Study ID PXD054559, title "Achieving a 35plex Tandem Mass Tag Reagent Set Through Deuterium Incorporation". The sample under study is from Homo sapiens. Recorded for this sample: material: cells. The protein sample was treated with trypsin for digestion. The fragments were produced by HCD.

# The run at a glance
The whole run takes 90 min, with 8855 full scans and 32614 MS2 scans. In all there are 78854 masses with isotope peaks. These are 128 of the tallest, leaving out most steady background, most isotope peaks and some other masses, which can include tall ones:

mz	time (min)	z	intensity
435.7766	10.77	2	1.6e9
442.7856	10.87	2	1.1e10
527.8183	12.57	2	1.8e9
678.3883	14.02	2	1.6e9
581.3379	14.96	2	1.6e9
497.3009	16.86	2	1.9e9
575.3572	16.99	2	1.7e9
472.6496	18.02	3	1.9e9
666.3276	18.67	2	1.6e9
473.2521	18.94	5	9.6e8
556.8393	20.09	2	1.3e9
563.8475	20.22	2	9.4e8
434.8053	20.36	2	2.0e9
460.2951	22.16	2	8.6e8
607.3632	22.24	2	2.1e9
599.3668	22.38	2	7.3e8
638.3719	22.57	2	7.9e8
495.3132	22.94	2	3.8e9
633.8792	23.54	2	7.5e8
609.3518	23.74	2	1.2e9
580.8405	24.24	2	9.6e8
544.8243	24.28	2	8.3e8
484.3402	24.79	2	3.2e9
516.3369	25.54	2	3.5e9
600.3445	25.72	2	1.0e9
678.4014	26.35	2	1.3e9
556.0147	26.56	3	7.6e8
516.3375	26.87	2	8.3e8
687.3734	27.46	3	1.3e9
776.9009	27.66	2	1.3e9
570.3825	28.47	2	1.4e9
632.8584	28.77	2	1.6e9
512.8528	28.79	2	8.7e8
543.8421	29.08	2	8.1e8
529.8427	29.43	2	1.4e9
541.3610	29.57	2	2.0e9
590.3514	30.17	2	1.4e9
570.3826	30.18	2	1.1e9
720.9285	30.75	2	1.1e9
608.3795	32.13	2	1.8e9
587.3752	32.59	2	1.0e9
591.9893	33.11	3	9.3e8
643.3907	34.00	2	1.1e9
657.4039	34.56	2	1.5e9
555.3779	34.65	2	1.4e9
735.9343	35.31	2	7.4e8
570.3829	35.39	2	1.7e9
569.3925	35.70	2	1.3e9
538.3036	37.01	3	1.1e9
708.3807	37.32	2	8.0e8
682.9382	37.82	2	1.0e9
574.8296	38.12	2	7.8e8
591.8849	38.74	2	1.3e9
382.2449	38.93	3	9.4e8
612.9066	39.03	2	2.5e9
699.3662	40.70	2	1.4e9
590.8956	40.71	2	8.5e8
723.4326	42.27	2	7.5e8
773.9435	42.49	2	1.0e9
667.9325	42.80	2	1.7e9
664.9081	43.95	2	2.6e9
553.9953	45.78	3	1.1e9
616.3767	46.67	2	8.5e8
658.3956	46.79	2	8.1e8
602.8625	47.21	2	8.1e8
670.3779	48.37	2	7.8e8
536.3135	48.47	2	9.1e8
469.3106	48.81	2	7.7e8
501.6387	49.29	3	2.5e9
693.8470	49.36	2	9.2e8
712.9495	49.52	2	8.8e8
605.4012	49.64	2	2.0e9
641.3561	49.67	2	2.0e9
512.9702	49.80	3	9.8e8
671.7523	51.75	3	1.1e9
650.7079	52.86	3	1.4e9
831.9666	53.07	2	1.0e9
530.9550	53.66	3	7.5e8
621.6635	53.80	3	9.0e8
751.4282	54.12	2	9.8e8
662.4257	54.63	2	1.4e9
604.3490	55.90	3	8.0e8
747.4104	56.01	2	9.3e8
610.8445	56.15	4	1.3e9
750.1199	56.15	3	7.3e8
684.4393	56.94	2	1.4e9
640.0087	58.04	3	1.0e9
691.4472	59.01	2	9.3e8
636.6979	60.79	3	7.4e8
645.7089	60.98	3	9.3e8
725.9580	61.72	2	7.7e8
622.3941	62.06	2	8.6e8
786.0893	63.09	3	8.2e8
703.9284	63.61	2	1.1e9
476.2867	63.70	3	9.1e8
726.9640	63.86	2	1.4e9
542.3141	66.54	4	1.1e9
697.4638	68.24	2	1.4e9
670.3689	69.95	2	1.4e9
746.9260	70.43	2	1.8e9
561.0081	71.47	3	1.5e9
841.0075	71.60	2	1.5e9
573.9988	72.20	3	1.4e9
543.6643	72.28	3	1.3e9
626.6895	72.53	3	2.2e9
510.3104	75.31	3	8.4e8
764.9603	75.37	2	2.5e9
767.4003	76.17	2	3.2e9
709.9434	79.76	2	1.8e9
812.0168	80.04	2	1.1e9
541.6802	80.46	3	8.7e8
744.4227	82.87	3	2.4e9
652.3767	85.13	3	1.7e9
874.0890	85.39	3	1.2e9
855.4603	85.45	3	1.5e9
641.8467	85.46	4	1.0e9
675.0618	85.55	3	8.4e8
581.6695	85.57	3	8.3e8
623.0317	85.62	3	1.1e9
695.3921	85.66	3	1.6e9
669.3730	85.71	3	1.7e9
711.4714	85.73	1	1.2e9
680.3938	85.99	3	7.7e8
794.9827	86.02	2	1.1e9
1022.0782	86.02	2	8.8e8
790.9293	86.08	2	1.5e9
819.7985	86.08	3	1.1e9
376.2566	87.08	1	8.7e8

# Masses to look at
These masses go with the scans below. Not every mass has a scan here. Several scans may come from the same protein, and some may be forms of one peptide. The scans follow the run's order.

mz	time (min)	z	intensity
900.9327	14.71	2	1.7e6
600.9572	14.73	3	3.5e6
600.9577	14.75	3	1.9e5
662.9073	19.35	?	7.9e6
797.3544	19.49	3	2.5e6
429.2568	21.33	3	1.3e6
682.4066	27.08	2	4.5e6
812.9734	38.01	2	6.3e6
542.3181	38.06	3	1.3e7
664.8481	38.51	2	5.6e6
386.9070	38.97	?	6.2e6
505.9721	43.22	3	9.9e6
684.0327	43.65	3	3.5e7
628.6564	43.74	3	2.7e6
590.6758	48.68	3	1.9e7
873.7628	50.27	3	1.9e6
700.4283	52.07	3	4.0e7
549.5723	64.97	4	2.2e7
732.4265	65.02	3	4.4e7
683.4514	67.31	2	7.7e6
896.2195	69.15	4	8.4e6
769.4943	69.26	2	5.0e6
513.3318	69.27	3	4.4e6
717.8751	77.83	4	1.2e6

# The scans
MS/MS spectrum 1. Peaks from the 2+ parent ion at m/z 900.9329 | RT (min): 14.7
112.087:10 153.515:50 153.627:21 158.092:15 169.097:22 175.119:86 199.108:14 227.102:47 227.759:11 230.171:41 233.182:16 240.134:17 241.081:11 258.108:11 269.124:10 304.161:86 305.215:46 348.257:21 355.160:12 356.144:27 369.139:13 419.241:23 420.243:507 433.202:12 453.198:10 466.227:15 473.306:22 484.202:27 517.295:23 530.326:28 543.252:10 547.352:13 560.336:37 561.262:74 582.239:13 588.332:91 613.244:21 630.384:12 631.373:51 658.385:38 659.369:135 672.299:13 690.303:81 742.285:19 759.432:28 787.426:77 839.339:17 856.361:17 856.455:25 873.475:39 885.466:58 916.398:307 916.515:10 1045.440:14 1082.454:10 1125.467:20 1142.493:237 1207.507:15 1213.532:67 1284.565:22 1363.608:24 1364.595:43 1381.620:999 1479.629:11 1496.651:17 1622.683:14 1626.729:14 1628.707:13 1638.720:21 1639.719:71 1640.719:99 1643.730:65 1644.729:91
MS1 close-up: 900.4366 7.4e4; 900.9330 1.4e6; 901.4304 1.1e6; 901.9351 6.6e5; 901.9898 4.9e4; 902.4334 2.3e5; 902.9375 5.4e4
Top candidate: (+304.21)-DPAAPEPEEQEER (prob. 99%)
Protein: Ubiquitin-conjugating enzyme E2 E3 (UBE2E3, Q969T4)
Fragment matches:
m/z 1381.620: y12
m/z 420.243: b1
m/z 916.398: y7
m/z 1142.493: y9
m/z 659.369: b4
m/z 588.332: b3
m/z 175.119: y1
m/z 304.161: y2
m/z 690.303: y5
m/z 561.262: y4
m/z 1213.532: y10
m/z 885.466: b6
m/z 631.373: a4
m/z 227.102: internal PE
m/z 305.215: tag ion
m/z 1364.595: y12-NH3
m/z 560.336: a3
m/z 484.202: internal PEEQ
m/z 356.144: internal EPE
m/z 1363.608: y12-H2O
m/z 517.295: b2
m/z 1284.565: y11
m/z 169.097: internal PA
m/z 613.244: internal PEEQE
m/z 1125.467: y9-NH3
m/z 742.285: internal PEEQEE
m/z 240.134: internal PAA
m/z 466.227: internal PAAPE
m/z 158.092: y1-NH3
m/z 199.108: internal PE-CO
m/z 1626.729: b12
m/z 1045.440: y8
m/z 672.299: y5-H2O
m/z 582.239: internal PEPEE
m/z 433.202: y3
m/z 258.108: internal EQ
m/z 453.198: internal PEPE
m/z 543.252: y4-H2O
m/z 112.087: immonium R-NH3

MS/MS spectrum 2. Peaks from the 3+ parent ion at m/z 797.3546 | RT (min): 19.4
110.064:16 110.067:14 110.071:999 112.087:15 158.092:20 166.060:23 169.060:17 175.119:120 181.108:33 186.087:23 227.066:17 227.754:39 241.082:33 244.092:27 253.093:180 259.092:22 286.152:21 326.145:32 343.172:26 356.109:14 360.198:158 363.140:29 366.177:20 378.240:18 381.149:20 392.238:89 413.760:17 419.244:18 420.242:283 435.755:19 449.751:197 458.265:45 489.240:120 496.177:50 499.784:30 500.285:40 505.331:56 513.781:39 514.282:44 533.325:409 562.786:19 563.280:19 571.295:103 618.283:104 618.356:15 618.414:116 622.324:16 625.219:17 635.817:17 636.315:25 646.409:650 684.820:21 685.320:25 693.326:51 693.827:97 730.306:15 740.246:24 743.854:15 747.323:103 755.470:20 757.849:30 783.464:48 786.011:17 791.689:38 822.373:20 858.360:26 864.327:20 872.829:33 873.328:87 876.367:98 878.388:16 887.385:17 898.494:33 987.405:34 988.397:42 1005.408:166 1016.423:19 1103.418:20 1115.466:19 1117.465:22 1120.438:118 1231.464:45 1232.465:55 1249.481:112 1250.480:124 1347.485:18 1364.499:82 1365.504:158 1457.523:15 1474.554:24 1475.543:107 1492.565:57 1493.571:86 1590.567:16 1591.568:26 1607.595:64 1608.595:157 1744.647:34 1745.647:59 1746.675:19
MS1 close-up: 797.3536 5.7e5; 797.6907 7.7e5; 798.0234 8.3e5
Top candidate: (+304.21)-DLIHDQDEDEEEEEGQR (prob. 99%)
Protein: NSFL1 cofactor p47 (NSFL1C, Q9UNZ2)
Fragment matches:
m/z 110.071: immonium H
m/z 646.409: b3
m/z 533.325: b2
m/z 420.242: b1
m/z 449.751: b5^2
m/z 253.093: internal HD
m/z 1005.408: y8
m/z 360.198: y3
m/z 1250.480: y10 iso1
m/z 489.240: y4
m/z 175.119: y1
m/z 1120.438: y9
m/z 618.414: a3
m/z 1249.481: y10
m/z 1475.543: y12-NH3
m/z 618.283: y5
m/z 571.295: b7^2
m/z 747.323: y6
m/z 876.367: y7
m/z 392.238: b4^2
m/z 1493.571: y12 iso1
m/z 1364.499: y11
m/z 1607.595: y13
m/z 1745.647: y14 iso1
m/z 1492.565: y12
m/z 505.331: a2
m/z 1232.465: y10-NH3
m/z 693.326: b9^2
m/z 496.177: internal HDQD
m/z 783.464: b4
m/z 1231.464: y10-H2O
m/z 514.282: b6^2 iso1
m/z 513.781: b6^2
m/z 1744.647: y14
m/z 987.405: y8-H2O
m/z 898.494: b5
m/z 241.082: internal EE-H2O
m/z 872.829: y14^2
m/z 757.849: b10^2
m/z 244.092: internal DQ
m/z 858.360: y7-H2O
m/z 343.172: y3-NH3
m/z 1591.568: y13-NH3 iso1
m/z 685.320: b9-NH3^2 iso1
m/z 636.315: b8^2 iso1
m/z 1474.554: y12-H2O
m/z 186.087: internal GQ
m/z 259.092: internal EE
m/z 286.152: y2-NH3
m/z 684.820: b9-NH3^2
m/z 755.470: a4
m/z 822.373: b11^2
m/z 381.149: internal HDQ
m/z 366.177: internal IHD
m/z 1103.418: y9-NH3
m/z 158.092: y1-NH3
m/z 562.786: b7-NH3^2
m/z 1347.485: y11-NH3
m/z 635.817: b8^2
m/z 1590.567: y13-NH3
m/z 730.306: y6-NH3
m/z 112.087: immonium R-NH3

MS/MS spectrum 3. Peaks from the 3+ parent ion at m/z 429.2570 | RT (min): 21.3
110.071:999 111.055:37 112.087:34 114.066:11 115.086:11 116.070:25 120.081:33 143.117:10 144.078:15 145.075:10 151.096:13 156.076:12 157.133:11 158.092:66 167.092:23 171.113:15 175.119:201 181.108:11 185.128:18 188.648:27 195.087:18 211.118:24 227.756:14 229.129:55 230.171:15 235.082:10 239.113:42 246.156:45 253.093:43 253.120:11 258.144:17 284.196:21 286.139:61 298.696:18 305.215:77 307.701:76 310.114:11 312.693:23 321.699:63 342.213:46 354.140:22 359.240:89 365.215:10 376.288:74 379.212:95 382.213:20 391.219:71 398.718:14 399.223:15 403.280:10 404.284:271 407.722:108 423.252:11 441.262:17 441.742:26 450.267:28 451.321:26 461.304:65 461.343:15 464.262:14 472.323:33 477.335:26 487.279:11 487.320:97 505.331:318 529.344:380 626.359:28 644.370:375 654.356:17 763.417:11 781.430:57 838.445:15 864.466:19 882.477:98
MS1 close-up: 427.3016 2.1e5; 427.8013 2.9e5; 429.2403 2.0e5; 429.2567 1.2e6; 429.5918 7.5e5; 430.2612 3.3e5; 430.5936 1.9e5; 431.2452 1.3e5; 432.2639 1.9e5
Top candidate: (+304.21)-VTHDGILAR (prob. 99%)
Protein: Nesprin-2 (SYNE2, Q8WXH0)
Fragment matches:
m/z 110.071: immonium H
m/z 529.344: y5
m/z 644.370: y6
m/z 505.331: b2
m/z 404.284: b1
m/z 175.119: y1
m/z 407.722: b5^2
m/z 882.477: y8
m/z 487.320: b2-H2O
m/z 379.212: b4^2
m/z 359.240: y3
m/z 305.215: tag ion
m/z 376.288: a1
m/z 391.219: y7^2
m/z 158.092: y1-NH3
m/z 321.699: b3^2
m/z 286.139: internal DGI
m/z 781.430: y7
m/z 229.129: y2-NH3
m/z 342.213: y3-NH3
m/z 246.156: y2
m/z 253.093: internal HD
m/z 239.113: internal TH
m/z 112.087: immonium R-NH3
m/z 472.323: y4
m/z 626.359: y6-H2O
m/z 441.742: y8^2
m/z 477.335: a2
m/z 211.118: internal TH-CO
m/z 312.693: b3-H2O^2
m/z 354.140: internal THD
m/z 284.196: internal GIL
m/z 382.213: y7-H2O^2
m/z 864.466: y8-H2O
m/z 185.128: internal LA
m/z 171.113: internal GI
m/z 399.223: internal DGIL
m/z 398.718: b5-H2O^2
m/z 464.262: b6^2
m/z 763.417: y7-H2O
m/z 310.114: internal HDG
m/z 157.133: internal LA-CO
m/z 423.252: precursor-H2O^3
m/z 143.117: internal GI-CO

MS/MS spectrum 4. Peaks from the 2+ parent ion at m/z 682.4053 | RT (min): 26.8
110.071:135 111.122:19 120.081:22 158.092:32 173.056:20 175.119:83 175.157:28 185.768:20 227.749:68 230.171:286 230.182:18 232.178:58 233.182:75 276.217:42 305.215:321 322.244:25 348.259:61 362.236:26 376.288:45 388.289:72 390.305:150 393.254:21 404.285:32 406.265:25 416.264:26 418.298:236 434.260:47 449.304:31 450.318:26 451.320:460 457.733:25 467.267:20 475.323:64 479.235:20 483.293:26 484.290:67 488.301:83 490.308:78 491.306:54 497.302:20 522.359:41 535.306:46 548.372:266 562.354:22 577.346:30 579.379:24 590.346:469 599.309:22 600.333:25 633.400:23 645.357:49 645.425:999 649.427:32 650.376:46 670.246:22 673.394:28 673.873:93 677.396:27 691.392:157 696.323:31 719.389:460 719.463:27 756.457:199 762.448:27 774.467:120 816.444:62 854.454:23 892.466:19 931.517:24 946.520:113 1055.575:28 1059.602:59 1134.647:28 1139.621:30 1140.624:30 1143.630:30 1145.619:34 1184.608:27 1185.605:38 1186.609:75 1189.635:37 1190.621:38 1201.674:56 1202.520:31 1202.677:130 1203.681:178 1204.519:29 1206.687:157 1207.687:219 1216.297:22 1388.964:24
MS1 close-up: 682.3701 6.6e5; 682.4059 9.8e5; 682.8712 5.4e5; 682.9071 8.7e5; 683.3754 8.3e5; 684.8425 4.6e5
Top candidate: (+304.21)-IGDEPPK(+304.21) (prob. 98%)
Protein: Myeloid leukemia factor 1 (MLF1, P58340)
Fragment matches:
m/z 645.425: y3
m/z 590.346: b3
m/z 719.389: b4
m/z 451.320: y1
m/z 305.215: tag ion
m/z 548.372: y2
m/z 418.298: b1
m/z 756.457: y4-H2O
m/z 691.392: a4
m/z 390.305: a1
m/z 774.467: y4
m/z 946.520: y6
m/z 475.323: b2
m/z 816.444: b5
m/z 562.354: a3
m/z 173.056: internal GD

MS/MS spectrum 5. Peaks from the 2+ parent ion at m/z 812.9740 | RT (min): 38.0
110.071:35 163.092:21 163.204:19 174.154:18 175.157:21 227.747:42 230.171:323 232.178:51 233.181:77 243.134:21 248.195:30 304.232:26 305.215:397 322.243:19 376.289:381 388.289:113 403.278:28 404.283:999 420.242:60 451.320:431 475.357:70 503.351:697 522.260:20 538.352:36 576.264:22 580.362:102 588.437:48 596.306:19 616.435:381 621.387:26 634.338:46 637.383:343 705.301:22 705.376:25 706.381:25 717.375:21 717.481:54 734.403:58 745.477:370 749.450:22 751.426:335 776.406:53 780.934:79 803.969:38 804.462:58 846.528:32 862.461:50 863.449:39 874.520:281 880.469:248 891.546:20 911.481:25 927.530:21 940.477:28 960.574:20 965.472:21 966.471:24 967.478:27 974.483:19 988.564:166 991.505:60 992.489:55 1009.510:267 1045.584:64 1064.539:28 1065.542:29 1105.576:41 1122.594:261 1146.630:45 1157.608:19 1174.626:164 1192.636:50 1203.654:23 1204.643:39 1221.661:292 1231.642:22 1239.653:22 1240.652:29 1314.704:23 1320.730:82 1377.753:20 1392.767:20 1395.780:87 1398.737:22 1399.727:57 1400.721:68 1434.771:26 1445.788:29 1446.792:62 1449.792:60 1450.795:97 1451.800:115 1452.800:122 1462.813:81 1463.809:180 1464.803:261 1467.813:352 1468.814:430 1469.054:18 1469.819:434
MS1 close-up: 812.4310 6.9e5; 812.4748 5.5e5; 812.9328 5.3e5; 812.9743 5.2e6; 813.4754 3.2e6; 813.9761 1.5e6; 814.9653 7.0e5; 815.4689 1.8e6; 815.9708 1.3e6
Top candidate: (+304.21)-VVLEENGEK(+304.21) (prob. 99%)
Protein: Spindle assembly abnormal protein 6 homolog (SASS6, Q6UVJ0)
Fragment matches:
m/z 404.283: b1
m/z 503.351: b2
m/z 451.320: y1
m/z 305.215: tag ion
m/z 376.289: a1
m/z 616.435: b3
m/z 745.477: b4
m/z 637.383: y3
m/z 751.426: y4
m/z 1221.661: y8
m/z 874.520: b5
m/z 1009.510: y6
m/z 1122.594: y7
m/z 880.469: y5
m/z 988.564: b6
m/z 1174.626: b8
m/z 580.362: y2
m/z 475.357: a2
m/z 1045.584: b7
m/z 991.505: y6-H2O
m/z 734.403: y4-NH3
m/z 804.462: precursor-NH3^2
m/z 992.489: y6-NH3
m/z 717.481: a4
m/z 862.461: y5-H2O
m/z 588.437: a3
m/z 1146.630: a8
m/z 1105.576: y7-NH3
m/z 863.449: y5-NH3
m/z 1204.643: y8-NH3
m/z 803.969: precursor-H2O^2
m/z 846.528: a5
m/z 1203.654: y8-H2O
m/z 243.134: internal LE
m/z 1157.608: b8-NH3

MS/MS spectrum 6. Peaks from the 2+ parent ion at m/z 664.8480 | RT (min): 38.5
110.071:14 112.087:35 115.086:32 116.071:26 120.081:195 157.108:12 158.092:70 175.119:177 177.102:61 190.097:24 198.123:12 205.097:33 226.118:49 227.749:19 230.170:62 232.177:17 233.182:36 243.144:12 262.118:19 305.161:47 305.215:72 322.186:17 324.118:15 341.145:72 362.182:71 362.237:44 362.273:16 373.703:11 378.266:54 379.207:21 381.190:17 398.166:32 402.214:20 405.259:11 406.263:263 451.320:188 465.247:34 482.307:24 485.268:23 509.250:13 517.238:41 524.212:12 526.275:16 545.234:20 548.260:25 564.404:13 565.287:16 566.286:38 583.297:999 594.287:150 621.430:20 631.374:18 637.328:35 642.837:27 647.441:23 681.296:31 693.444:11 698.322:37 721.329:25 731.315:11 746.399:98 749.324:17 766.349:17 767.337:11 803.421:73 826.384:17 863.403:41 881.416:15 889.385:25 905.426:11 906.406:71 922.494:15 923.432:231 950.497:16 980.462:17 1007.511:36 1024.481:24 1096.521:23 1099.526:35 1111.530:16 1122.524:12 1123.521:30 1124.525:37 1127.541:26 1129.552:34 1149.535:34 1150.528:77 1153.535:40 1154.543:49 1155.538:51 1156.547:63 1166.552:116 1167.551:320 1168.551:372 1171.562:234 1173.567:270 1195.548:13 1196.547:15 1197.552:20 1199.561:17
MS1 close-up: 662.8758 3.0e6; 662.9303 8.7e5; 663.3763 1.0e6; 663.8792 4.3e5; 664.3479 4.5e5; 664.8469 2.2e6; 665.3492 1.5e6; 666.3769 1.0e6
Top candidate: (+304.21)-TPQDGFGFR (prob. 99%)
Protein: TBC1 domain family member 16 (TBC1D16, Q8TBP0)
Fragment matches:
m/z 583.297: y5
m/z 406.263: b1
m/z 923.432: y8
m/z 120.081: immonium F
m/z 175.119: y1
m/z 746.399: b4
m/z 803.421: b5
m/z 341.145: internal PQD
m/z 305.215: tag ion
m/z 906.406: y8-NH3
m/z 362.182: y3-NH3
m/z 158.092: y1-NH3
m/z 177.102: internal GF-CO
m/z 378.266: a1
m/z 226.118: internal PQ
m/z 305.161: y2-NH3
m/z 698.322: y6
m/z 1007.511: b7
m/z 112.087: immonium R-NH3
m/z 205.097: internal GF
m/z 398.166: internal PQDG
m/z 681.296: y6-NH3
m/z 379.207: y3
m/z 545.234: internal PQDGF
m/z 262.118: internal GFG
m/z 631.374: b3
m/z 322.186: y2
m/z 826.384: y7
m/z 526.275: y4
m/z 950.497: b6
m/z 922.494: a6
m/z 509.250: y4-NH3
m/z 157.108: y1-H2O
m/z 198.123: internal PQ-CO
m/z 905.426: y8-H2O

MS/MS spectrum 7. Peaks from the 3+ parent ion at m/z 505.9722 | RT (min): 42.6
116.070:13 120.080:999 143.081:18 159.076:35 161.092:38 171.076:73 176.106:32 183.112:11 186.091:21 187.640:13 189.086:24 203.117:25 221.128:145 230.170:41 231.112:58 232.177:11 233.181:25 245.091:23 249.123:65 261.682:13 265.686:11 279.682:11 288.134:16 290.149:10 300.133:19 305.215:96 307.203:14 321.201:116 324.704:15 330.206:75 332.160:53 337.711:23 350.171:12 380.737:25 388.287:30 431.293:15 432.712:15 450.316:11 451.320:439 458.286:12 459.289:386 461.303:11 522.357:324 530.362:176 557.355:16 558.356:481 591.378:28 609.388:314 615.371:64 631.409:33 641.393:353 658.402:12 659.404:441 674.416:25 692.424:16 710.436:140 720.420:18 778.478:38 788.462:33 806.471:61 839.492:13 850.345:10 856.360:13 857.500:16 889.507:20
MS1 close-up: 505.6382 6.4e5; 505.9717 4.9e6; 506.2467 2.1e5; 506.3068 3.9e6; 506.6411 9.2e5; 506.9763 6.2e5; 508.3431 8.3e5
Top candidate: (+304.21)-PGVTFTSAK(+304.21) (prob. 99%)
Protein: (E3-independent) E2 ubiquitin-conjugating enzyme (UBE2O, Q9C0C9)
Fragment matches:
m/z 120.080: immonium F
m/z 558.356: b3
m/z 659.404: b4
m/z 451.320: y1
m/z 459.289: b2
m/z 641.393: b4-H2O
m/z 522.357: y2
m/z 609.388: y3
m/z 530.362: a3
m/z 221.128: internal TF-CO
m/z 710.436: y4
m/z 305.215: tag ion
m/z 171.076: internal TS-H2O
m/z 249.123: internal TF
m/z 806.471: b5
m/z 231.112: internal TF-H2O
m/z 332.160: internal TFT-H2O
m/z 161.092: internal TS-CO
m/z 778.478: a5
m/z 159.076: internal SA
m/z 788.462: b5-H2O
m/z 631.409: a4
m/z 591.378: y3-H2O
m/z 189.086: internal TS
m/z 889.507: b6-H2O
m/z 857.500: y5
m/z 692.424: y4-H2O
m/z 431.293: a2
m/z 839.492: y5-H2O
m/z 261.682: y2^2
m/z 350.171: internal TFT

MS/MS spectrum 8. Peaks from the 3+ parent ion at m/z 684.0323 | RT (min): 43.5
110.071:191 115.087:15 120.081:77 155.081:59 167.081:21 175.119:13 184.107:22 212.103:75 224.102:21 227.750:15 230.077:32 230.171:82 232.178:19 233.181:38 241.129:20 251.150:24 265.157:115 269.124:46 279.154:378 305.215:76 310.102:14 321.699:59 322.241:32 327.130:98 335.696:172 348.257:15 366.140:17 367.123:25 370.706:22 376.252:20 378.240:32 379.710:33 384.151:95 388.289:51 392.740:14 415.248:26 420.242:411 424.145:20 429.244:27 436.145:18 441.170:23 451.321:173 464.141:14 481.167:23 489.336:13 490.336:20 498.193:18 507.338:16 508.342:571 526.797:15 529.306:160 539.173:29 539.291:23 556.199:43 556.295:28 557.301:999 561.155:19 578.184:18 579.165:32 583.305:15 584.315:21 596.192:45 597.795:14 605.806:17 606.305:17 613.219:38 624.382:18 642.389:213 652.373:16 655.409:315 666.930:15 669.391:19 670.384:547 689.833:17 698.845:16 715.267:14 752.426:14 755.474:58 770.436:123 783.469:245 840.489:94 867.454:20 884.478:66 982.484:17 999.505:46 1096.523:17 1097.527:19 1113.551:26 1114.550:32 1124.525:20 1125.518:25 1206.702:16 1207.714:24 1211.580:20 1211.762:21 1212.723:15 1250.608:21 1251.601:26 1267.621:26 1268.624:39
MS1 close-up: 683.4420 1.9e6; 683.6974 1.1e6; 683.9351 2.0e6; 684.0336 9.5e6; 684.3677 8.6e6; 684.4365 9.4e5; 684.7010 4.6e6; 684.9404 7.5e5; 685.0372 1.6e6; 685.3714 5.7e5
Top candidate: (+304.21)-DHLIGPNDNDFGK(+304.21) (prob. 99%)
Protein: Zinc finger CCCH domain-containing protein 7A (ZC3H7A, Q8IWR0)
Fragment matches:
m/z 557.301: b2
m/z 508.342: y2
m/z 670.384: b3
m/z 420.242: b1
m/z 279.154: b2^2
m/z 655.409: y3
m/z 783.469: b4
m/z 642.389: a3
m/z 110.071: immonium H
m/z 451.321: y1
m/z 335.696: b3^2
m/z 529.306: a2
m/z 770.436: y4
m/z 327.130: internal PND
m/z 384.151: internal GPND
m/z 840.489: b5
m/z 120.081: immonium F
m/z 305.215: tag ion
m/z 212.103: internal PN
m/z 884.478: y5
m/z 155.081: internal GP
m/z 755.474: a4
m/z 999.505: y6
m/z 269.124: internal GPN
m/z 556.199: internal PNDND
m/z 1268.624: y9 iso1
m/z 230.077: internal ND
m/z 1114.550: y7 iso1
m/z 1267.621: y9
m/z 1251.601: y9-NH3 iso1
m/z 1113.551: y7
m/z 251.150: internal HL
m/z 441.170: internal PNDN
m/z 539.291: b2-H2O
m/z 184.107: internal PN-CO
m/z 1250.608: y9-NH3
m/z 867.454: y5-NH3
m/z 1097.527: y7-NH3 iso1
m/z 606.305: y8^2 iso1
m/z 1096.523: y7-NH3
m/z 605.806: y8^2
m/z 689.833: b10-NH3^2
m/z 982.484: y6-NH3
m/z 652.373: b3-H2O
m/z 752.426: y4-H2O

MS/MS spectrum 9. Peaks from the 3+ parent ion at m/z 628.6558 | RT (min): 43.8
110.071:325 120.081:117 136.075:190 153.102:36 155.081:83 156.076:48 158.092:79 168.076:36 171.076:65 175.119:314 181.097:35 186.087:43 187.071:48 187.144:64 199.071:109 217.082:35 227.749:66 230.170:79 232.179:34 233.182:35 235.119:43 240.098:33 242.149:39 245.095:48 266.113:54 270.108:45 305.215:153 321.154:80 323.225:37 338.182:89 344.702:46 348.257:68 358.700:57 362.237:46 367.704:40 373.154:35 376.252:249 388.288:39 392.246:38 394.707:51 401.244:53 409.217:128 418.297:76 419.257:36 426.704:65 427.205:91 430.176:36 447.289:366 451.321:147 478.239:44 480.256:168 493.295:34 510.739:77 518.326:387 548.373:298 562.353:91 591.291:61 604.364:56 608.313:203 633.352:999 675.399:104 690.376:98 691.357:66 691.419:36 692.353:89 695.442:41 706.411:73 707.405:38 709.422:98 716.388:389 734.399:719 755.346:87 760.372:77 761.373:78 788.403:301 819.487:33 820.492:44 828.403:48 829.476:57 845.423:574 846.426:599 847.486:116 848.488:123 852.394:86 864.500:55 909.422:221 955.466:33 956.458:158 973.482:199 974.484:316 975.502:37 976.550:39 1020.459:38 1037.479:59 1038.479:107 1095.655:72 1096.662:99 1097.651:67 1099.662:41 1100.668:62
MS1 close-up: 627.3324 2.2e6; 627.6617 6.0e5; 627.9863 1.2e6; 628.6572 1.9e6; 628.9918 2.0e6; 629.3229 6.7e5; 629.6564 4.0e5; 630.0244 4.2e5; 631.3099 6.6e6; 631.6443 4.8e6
Top candidate: (+304.21)-AAADTLQGPM(+15.99)QAAYR (prob. 99%)
Protein: Enhancer of mRNA-decapping protein 4 (EDC4, Q6P2E9)
Fragment matches:
m/z 633.352: b4
m/z 734.399: b5
m/z 846.426: y8-CH4SO iso1
m/z 845.423: y8-CH4SO
m/z 716.388: b5-H2O
m/z 518.326: b3
m/z 447.289: b2
m/z 175.119: y1
m/z 788.403: y7-CH4SO
m/z 376.252: b1
m/z 909.422: y8
m/z 608.313: y5
m/z 973.482: y9-CH4SO
m/z 136.075: immonium Y
m/z 480.256: y4
m/z 305.215: tag ion
m/z 409.217: y3
m/z 848.488: b6 iso1
m/z 847.486: b6
m/z 199.071: internal DT-H2O
m/z 338.182: y2
m/z 755.346: y6
m/z 852.394: y7
m/z 155.081: internal GP
m/z 321.154: y2-NH3
m/z 158.092: y1-NH3
m/z 348.257: a1
m/z 426.704: y7^2
m/z 591.291: y5-NH3
m/z 1037.479: y9
m/z 829.476: b6-H2O
m/z 394.707: y7-CH4SO^2
m/z 187.071: internal AD
m/z 245.095: internal PM(+15.99)
m/z 186.087: internal QG
m/z 242.149: internal LQ
m/z 1020.459: y9-NH3
m/z 430.176: internal QGPM(+15.99)
m/z 217.082: internal DT
m/z 373.154: internal PM(+15.99)Q
m/z 819.487: a6

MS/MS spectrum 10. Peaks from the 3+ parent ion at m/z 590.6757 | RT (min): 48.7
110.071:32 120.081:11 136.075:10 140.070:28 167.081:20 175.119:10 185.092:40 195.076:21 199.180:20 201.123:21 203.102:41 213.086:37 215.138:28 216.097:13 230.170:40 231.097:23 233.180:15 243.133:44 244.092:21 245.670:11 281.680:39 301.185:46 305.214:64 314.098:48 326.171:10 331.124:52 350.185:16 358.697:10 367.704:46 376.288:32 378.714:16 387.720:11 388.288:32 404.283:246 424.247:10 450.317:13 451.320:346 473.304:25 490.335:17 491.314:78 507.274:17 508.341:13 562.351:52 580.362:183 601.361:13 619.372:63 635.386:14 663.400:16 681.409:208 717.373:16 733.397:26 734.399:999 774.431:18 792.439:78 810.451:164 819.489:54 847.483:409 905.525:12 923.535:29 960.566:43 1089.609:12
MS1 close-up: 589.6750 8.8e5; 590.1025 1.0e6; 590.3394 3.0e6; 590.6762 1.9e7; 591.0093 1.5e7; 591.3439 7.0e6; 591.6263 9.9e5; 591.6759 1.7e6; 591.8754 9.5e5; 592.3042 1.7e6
Top candidate: (+304.21)-VSQDLIETEK(+304.21) (prob. 99%)
Protein: Isoform 4 of Inhibitor of nuclear factor kappa-B kinase-interacting protein (IKBIP, Q70UQ0-4)
Fragment matches:
m/z 734.399: b4
m/z 847.483: b5
m/z 451.320: y1
m/z 404.283: b1
m/z 681.409: y3
m/z 580.362: y2
m/z 810.451: y4
m/z 792.439: y4-H2O
m/z 491.314: b2
m/z 305.214: tag ion
m/z 619.372: b3
m/z 819.489: a5
m/z 331.124: internal SQD
m/z 562.351: y2-H2O
m/z 243.133: internal IE
m/z 960.566: b6
m/z 203.102: internal ET-CO
m/z 281.680: y2-H2O^2
m/z 213.086: internal ET-H2O
m/z 376.288: a1
m/z 923.535: y5
m/z 215.138: internal IE-CO
m/z 473.304: b2-H2O
m/z 231.097: internal ET
m/z 244.092: internal QD
m/z 663.400: y3-H2O
m/z 717.373: b4-NH3
m/z 216.097: internal SQ
m/z 601.361: b3-H2O
m/z 1089.609: b7
m/z 905.525: y5-H2O

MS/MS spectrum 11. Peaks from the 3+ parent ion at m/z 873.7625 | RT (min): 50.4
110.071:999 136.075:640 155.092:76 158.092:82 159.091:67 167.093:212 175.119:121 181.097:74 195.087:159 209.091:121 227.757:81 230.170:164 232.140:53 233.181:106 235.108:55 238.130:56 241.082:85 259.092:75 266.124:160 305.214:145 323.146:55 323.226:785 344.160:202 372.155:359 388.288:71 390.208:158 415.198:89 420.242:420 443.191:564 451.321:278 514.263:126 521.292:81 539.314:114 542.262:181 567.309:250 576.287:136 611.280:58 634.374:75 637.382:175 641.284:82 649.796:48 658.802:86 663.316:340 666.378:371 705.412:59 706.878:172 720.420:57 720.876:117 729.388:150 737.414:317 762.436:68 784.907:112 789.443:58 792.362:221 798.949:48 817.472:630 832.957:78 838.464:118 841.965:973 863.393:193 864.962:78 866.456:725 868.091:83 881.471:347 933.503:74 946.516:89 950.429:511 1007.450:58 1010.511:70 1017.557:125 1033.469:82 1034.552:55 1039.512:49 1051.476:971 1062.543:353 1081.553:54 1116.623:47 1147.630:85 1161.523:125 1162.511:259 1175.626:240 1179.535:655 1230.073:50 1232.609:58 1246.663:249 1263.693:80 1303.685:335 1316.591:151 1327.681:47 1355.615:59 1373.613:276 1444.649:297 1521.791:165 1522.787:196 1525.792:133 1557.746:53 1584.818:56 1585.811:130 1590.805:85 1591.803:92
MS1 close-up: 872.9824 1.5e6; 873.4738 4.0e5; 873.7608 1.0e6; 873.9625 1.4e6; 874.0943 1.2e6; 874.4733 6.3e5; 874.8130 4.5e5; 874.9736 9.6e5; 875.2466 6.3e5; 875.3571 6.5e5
Top candidate: (+304.21)-Q(-17.03)PYAVSELAGHQTSAESWGTGR (prob. 70%)
Protein: Large ribosomal subunit protein uL4 (RPL4, P36578), if the peptide is right
Fragment matches:
m/z 110.071: immonium H
m/z 1051.476: y10
m/z 1179.535: y11
m/z 136.075: immonium Y
m/z 950.429: y9
m/z 1062.543: b7
m/z 663.316: y6
m/z 1303.685: b10
m/z 1444.649: y14
m/z 1373.613: y13
m/z 1162.511: y11-NH3
m/z 1246.663: b9
m/z 1175.626: b8
m/z 792.362: y7
m/z 167.093: internal GH-CO
m/z 863.393: y8
m/z 266.124: internal HQ
m/z 195.087: internal GH
m/z 390.208: y4
m/z 1316.591: y12
m/z 729.388: b4-H2O
m/z 305.214: tag ion
m/z 576.287: y5
m/z 1161.523: y11-H2O
m/z 175.119: y1
m/z 720.876: b11^2
m/z 784.907: b12^2
m/z 658.802: y12^2
m/z 1147.630: a8
m/z 868.091: precursor-NH3^3
m/z 158.092: y1-NH3
m/z 1033.469: y10-H2O
m/z 933.503: b6
m/z 159.091: immonium W
m/z 1355.615: y13-H2O
m/z 238.130: internal HQ-CO
m/z 1034.552: a7
m/z 323.146: internal GHQ
m/z 235.108: internal YA
m/z 232.140: y2
m/z 1557.746: y15
m/z 649.796: y12-H2O^2

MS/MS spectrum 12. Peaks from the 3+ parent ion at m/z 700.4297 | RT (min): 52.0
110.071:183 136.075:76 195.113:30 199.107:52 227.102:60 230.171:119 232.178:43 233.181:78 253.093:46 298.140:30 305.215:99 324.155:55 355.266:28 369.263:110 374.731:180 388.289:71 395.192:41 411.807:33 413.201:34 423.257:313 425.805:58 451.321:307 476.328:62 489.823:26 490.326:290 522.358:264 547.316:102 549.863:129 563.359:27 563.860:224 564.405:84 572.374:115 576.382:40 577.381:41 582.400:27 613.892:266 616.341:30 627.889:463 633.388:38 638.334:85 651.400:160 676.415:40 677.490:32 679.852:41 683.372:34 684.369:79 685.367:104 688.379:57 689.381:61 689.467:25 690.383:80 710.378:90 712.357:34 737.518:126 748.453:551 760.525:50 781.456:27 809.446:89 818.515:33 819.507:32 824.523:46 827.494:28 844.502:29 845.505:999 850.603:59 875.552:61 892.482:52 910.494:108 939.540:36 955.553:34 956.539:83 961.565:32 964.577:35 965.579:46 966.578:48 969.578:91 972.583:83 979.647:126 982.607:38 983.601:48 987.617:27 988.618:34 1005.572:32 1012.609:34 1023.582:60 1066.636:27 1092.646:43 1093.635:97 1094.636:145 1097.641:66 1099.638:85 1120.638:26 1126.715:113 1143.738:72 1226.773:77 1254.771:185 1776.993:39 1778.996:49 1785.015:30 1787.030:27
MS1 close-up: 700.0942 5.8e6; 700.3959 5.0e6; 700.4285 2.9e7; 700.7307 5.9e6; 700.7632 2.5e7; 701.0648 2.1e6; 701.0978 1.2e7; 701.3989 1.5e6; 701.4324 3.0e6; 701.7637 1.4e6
Top candidate: (+304.21)-K(+304.21)IEFQPPEAK(+304.21) (prob. 99%)
Protein: (E3-independent) E2 ubiquitin-conjugating enzyme (UBE2O, Q9C0C9)
Fragment matches:
m/z 845.505: y5
m/z 748.453: y4
m/z 627.889: b5^2
m/z 423.257: y5^2
m/z 451.321: y1
m/z 490.326: b3^2
m/z 522.358: y2
m/z 563.860: b4^2
m/z 1254.771: b5
m/z 374.731: y4^2
m/z 651.400: y3
m/z 737.518: b1
m/z 979.647: b3
m/z 1126.715: b4
m/z 369.263: b1^2
m/z 305.215: tag ion
m/z 956.539: y6-NH3
m/z 1226.773: a5
m/z 227.102: internal PE
m/z 850.603: b2
m/z 425.805: b2^2
m/z 324.155: internal PPE
m/z 199.107: internal PE-CO
m/z 395.192: internal PPEA
m/z 676.415: b6^2
m/z 633.388: y3-H2O
m/z 955.553: y6-H2O
m/z 298.140: internal PEA
m/z 616.341: y8-H2O^2
m/z 195.113: internal PP
m/z 827.494: y5-H2O
m/z 1120.638: y7

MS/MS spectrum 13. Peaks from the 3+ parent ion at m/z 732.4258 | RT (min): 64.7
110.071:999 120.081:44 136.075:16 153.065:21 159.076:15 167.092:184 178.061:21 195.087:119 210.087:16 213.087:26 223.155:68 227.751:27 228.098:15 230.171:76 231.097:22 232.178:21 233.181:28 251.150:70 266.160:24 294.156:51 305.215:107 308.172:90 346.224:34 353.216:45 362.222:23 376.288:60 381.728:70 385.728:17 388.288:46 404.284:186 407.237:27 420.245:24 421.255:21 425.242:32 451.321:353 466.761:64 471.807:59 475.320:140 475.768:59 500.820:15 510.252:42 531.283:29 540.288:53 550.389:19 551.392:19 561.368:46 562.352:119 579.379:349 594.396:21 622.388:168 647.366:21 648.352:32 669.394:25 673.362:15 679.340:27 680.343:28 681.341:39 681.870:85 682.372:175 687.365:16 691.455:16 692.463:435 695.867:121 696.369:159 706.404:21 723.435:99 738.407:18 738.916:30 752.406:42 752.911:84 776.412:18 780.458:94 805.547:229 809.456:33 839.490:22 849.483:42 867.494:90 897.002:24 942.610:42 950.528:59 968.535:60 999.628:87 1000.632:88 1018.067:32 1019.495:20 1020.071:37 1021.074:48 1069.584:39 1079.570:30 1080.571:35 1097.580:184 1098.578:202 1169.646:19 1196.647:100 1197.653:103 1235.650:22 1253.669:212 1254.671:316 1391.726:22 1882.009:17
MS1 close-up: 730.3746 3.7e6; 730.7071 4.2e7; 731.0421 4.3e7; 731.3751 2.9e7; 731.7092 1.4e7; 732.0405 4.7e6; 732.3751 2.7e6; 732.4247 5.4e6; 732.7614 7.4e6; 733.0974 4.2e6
Top candidate: (+304.21)-VAFTGSTEVGHLIQK(+304.21) (prob. 99%)
Protein: Aldehyde dehydrogenase X, mitochondrial (ALDH1B1, P30837)
Fragment matches:
m/z 110.071: immonium H
m/z 692.463: y3
m/z 451.321: y1
m/z 579.379: y2
m/z 1254.671: b10 iso1
m/z 805.547: y4
m/z 1253.669: b10
m/z 1098.578: b8 iso1
m/z 404.284: b1
m/z 1097.580: b8
m/z 167.092: internal GH-CO
m/z 622.388: b3
m/z 696.369: b11^2 iso1
m/z 475.320: b2
m/z 695.867: b11^2
m/z 195.087: internal GH
m/z 562.352: y2-NH3
m/z 305.215: tag ion
m/z 1197.653: b9 iso1
m/z 1196.647: b9
m/z 723.435: b4
m/z 780.458: b5
m/z 867.494: b6
m/z 308.172: internal GHL
m/z 1000.632: y6 iso1
m/z 999.628: y6
m/z 251.150: internal HL
m/z 223.155: internal HL-CO
m/z 376.288: a1
m/z 968.535: b7
m/z 950.528: b7-H2O
m/z 471.807: y5^2
m/z 294.156: internal VGH
m/z 561.368: y2-H2O
m/z 120.081: immonium F
m/z 752.406: b12^2
m/z 942.610: y5
m/z 849.483: b6-H2O
m/z 1069.584: a8
m/z 1080.571: b8-H2O iso1
m/z 1079.570: b8-H2O
m/z 213.087: internal TE-H2O
m/z 839.490: a6
m/z 231.097: internal TE
m/z 1235.650: b10-H2O
m/z 594.396: a3
m/z 421.255: internal GHLI
m/z 159.076: internal TG

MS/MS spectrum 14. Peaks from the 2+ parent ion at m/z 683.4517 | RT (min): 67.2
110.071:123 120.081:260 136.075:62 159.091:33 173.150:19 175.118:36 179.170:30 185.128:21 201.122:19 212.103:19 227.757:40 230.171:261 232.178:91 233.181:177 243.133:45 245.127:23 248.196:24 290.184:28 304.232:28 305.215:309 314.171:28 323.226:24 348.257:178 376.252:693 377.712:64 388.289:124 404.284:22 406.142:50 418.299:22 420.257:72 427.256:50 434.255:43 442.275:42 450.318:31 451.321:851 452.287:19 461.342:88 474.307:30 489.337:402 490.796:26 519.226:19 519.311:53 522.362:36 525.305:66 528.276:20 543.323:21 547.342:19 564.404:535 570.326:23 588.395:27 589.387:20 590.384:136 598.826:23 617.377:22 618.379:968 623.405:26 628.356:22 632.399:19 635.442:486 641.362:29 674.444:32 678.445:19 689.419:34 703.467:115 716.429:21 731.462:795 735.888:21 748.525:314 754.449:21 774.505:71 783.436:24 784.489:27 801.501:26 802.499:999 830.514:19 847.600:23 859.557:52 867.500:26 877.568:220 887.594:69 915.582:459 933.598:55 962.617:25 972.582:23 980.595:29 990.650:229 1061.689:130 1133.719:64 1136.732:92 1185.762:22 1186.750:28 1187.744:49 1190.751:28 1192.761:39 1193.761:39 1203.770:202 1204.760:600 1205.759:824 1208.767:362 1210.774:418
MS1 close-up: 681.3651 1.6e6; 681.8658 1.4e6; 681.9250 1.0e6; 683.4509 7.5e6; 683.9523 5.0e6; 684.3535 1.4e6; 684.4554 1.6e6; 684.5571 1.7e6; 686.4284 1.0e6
Top candidate: (+304.21)-ALELALK(+304.21) (prob. 98%)
Protein: Oxysterol-binding protein-related protein 8 (OSBPL8, Q9BZF1) (or a close relative)
Fragment matches:
m/z 802.499: b5
m/z 618.379: b3
m/z 451.321: y1
m/z 731.462: b4
m/z 376.252: b1
m/z 564.404: y2
m/z 635.442: y3
m/z 915.582: b6
m/z 489.337: b2
m/z 748.525: y4
m/z 305.215: tag ion
m/z 990.650: y6
m/z 877.568: y5
m/z 348.257: a1
m/z 590.384: a3
m/z 703.467: a4
m/z 461.342: a2
m/z 774.505: a5
m/z 887.594: a6
m/z 859.557: y5-H2O
m/z 427.256: internal LELA
m/z 243.133: internal LE
m/z 674.444: precursor-H2O^2
m/z 314.171: internal ELA
m/z 784.489: b5-H2O
m/z 185.128: internal LA

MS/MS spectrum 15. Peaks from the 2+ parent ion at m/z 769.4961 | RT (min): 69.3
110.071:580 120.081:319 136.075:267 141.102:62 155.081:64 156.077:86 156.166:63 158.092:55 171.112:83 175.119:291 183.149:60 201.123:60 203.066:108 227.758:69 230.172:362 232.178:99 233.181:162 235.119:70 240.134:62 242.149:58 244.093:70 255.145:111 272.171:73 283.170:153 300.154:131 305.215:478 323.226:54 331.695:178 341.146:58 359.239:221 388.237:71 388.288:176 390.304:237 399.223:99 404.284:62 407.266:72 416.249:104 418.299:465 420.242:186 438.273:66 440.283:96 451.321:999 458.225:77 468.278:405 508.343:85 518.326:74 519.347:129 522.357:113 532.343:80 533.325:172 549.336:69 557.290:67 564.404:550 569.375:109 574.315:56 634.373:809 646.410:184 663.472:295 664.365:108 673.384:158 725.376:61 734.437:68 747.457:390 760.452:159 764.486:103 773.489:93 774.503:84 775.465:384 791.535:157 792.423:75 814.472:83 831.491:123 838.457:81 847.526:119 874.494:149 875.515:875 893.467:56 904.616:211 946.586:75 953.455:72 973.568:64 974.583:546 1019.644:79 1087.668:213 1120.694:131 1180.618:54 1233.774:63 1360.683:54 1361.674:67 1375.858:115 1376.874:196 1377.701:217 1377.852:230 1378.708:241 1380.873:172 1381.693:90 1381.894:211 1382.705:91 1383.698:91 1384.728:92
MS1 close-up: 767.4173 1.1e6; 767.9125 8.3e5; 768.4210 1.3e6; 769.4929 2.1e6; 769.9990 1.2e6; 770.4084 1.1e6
Top candidate: (+304.21)-LTDLQVIK(+304.21) (prob. 99%)
Protein: Nesprin-2 (SYNE2, Q8WXH0)
Fragment matches:
m/z 451.321: y1
m/z 875.515: b5
m/z 634.373: b3
m/z 564.404: y2
m/z 974.583: b6
m/z 305.215: tag ion
m/z 418.299: b1
m/z 747.457: b4
m/z 663.472: y3
m/z 390.304: a1
m/z 1087.668: b7
m/z 904.616: y5
m/z 791.535: y4
m/z 1120.694: y7
m/z 519.347: b2
m/z 847.526: a5
m/z 774.503: y4-NH3
m/z 1019.644: y6
m/z 458.225: internal TDLQ
m/z 946.586: a6

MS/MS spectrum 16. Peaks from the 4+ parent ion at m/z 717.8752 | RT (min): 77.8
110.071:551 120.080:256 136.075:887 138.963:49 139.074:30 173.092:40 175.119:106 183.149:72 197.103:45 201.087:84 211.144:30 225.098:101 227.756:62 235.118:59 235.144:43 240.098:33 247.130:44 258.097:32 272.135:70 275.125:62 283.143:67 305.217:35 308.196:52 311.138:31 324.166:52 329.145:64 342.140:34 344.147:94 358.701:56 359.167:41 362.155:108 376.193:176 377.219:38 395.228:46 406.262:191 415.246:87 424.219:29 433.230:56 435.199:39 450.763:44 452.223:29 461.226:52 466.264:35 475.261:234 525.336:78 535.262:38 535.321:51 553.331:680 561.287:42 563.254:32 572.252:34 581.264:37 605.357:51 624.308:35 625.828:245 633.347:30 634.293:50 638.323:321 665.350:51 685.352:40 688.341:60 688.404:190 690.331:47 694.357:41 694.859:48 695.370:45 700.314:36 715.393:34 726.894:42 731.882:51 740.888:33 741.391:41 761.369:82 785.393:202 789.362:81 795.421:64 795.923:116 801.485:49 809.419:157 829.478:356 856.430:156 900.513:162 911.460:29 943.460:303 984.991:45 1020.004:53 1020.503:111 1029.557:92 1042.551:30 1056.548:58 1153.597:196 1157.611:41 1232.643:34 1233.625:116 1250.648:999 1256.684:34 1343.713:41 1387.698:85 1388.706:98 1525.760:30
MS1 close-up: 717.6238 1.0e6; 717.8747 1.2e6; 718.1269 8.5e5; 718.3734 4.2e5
Top candidate: (+304.21)-TFYIAEQVSHHPPISAFYVSNR isolated at M+1 (prob. 99%)
Protein: Oxysterol-binding protein-related protein 8 (OSBPL8, Q9BZF1)
Fragment matches:
m/z 1250.648: y11
m/z 136.075: immonium Y
m/z 553.331: b2
m/z 110.071: immonium H
m/z 829.478: b4
m/z 638.323: y5
m/z 943.460: y8
m/z 120.080: immonium F
m/z 625.828: y11^2
m/z 475.261: y4
m/z 785.393: y6
m/z 1153.597: y10
m/z 406.262: b1
m/z 688.404: a3
m/z 376.193: y3
m/z 900.513: b5
m/z 809.419: b11^2
m/z 856.430: y7
m/z 1233.625: y11-NH3
m/z 1020.503: y18^2 iso1
m/z 362.155: internal SHH
m/z 175.119: y1
m/z 225.098: internal SH
m/z 1388.706: y12 iso1
m/z 344.147: internal SHH-H2O
m/z 1029.557: b6
m/z 1387.698: y12
m/z 201.087: internal AE
m/z 525.336: a2
m/z 183.149: internal PI-CO
m/z 272.135: y2-NH3
m/z 283.143: internal FY-CO
m/z 329.145: internal AEQ
m/z 275.125: internal HH
m/z 235.118: internal HP
m/z 1056.548: y9
m/z 1020.004: y18^2
m/z 308.196: internal PPI
m/z 461.226: internal VSHH
m/z 324.166: internal VSH
m/z 731.882: b10-H2O^2
m/z 535.321: b2-H2O
m/z 801.485: a4
m/z 694.859: y12^2 iso1
m/z 395.228: internal PPIS
m/z 197.103: internal SH-CO
m/z 247.130: internal HH-CO
m/z 1343.713: b9
m/z 1157.611: b7
m/z 741.391: b10^2 iso1
m/z 694.357: y12^2
m/z 359.167: y3-NH3
m/z 173.092: internal AE-CO
m/z 685.352: y12-H2O^2
m/z 466.264: internal PPISA
m/z 1232.643: y11-H2O
m/z 1256.684: b8
m/z 740.888: b10^2
m/z 311.138: internal FY
m/z 211.144: internal PI
m/z 911.460: y16-NH3^2
m/z 424.219: internal FYI
m/z 452.223: internal QVSH

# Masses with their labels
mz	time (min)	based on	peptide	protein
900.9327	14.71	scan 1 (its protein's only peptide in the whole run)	(+304.21)-DPAAPEPEEQEER	UBE2E3 (rests on one peptide)
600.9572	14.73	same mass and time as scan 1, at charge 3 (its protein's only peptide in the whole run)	(+304.21)-DPAAPEPEEQEER	UBE2E3 (rests on one peptide)
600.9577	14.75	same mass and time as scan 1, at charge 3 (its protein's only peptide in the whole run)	(+304.21)-DPAAPEPEEQEER	UBE2E3 (rests on one peptide)
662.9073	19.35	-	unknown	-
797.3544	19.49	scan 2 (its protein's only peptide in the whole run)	(+304.21)-DLIHDQDEDEEEEEGQR	NSFL1C (rests on one peptide)
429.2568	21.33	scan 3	(+304.21)-VTHDGILAR	SYNE2
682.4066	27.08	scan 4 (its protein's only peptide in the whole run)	(+304.21)-IGDEPPK(+304.21)	MLF1 (rests on one peptide)
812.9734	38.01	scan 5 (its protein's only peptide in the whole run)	(+304.21)-VVLEENGEK(+304.21)	SASS6 (rests on one peptide)
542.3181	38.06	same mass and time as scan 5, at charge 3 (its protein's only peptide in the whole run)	(+304.21)-VVLEENGEK(+304.21)	SASS6 (rests on one peptide)
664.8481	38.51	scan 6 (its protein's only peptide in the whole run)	(+304.21)-TPQDGFGFR	TBC1D16 (rests on one peptide)
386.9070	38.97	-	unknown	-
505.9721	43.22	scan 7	(+304.21)-PGVTFTSAK(+304.21)	UBE2O
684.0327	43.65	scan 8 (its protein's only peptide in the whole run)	(+304.21)-DHLIGPNDNDFGK(+304.21)	ZC3H7A (rests on one peptide)
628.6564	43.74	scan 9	(+304.21)-AAADTLQGPM(+15.99)QAAYR	EDC4
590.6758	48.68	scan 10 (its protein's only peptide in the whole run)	(+304.21)-VSQDLIETEK(+304.21)	IKBIP (rests on one peptide)
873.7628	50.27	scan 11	(+304.21)-Q(-17.03)PYAVSELAGHQTSAESWGTGR (uncertain)	RPL4, if the peptide is right
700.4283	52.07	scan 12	(+304.21)-K(+304.21)IEFQPPEAK(+304.21)	UBE2O
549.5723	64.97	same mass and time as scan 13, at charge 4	(+304.21)-VAFTGSTEVGHLIQK(+304.21)	ALDH1B1
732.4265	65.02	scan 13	(+304.21)-VAFTGSTEVGHLIQK(+304.21)	ALDH1B1
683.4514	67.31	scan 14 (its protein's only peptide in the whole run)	(+304.21)-ALELALK(+304.21)	OSBPL8 (or a close relative) (rests on one peptide)
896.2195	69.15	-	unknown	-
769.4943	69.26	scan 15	(+304.21)-LTDLQVIK(+304.21)	SYNE2
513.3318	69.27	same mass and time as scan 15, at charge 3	(+304.21)-LTDLQVIK(+304.21)	SYNE2
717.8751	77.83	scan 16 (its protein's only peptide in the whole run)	(+304.21)-TFYIAEQVSHHPPISAFYVSNR isolated at M+1	OSBPL8 (rests on one peptide)

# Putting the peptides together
- Scans 3 and 15: 2 peptides of Nesprin-2 (SYNE2, Q8WXH0). These scans cover residues 1156-1163 and 2770-2778 of its 6885 residues.
- Scans 7 and 12: 2 peptides of (E3-independent) E2 ubiquitin-conjugating enzyme (UBE2O, Q9C0C9). These scans cover residues 917-925 and 943-952 of its 1292 residues.
- Scans 14 and 16: 2 peptides of Oxysterol-binding protein-related protein 8 (OSBPL8, Q9BZF1). These scans cover residues 259-265 and 505-526 of its 889 residues. 1 of the peptides could also come from a close relative.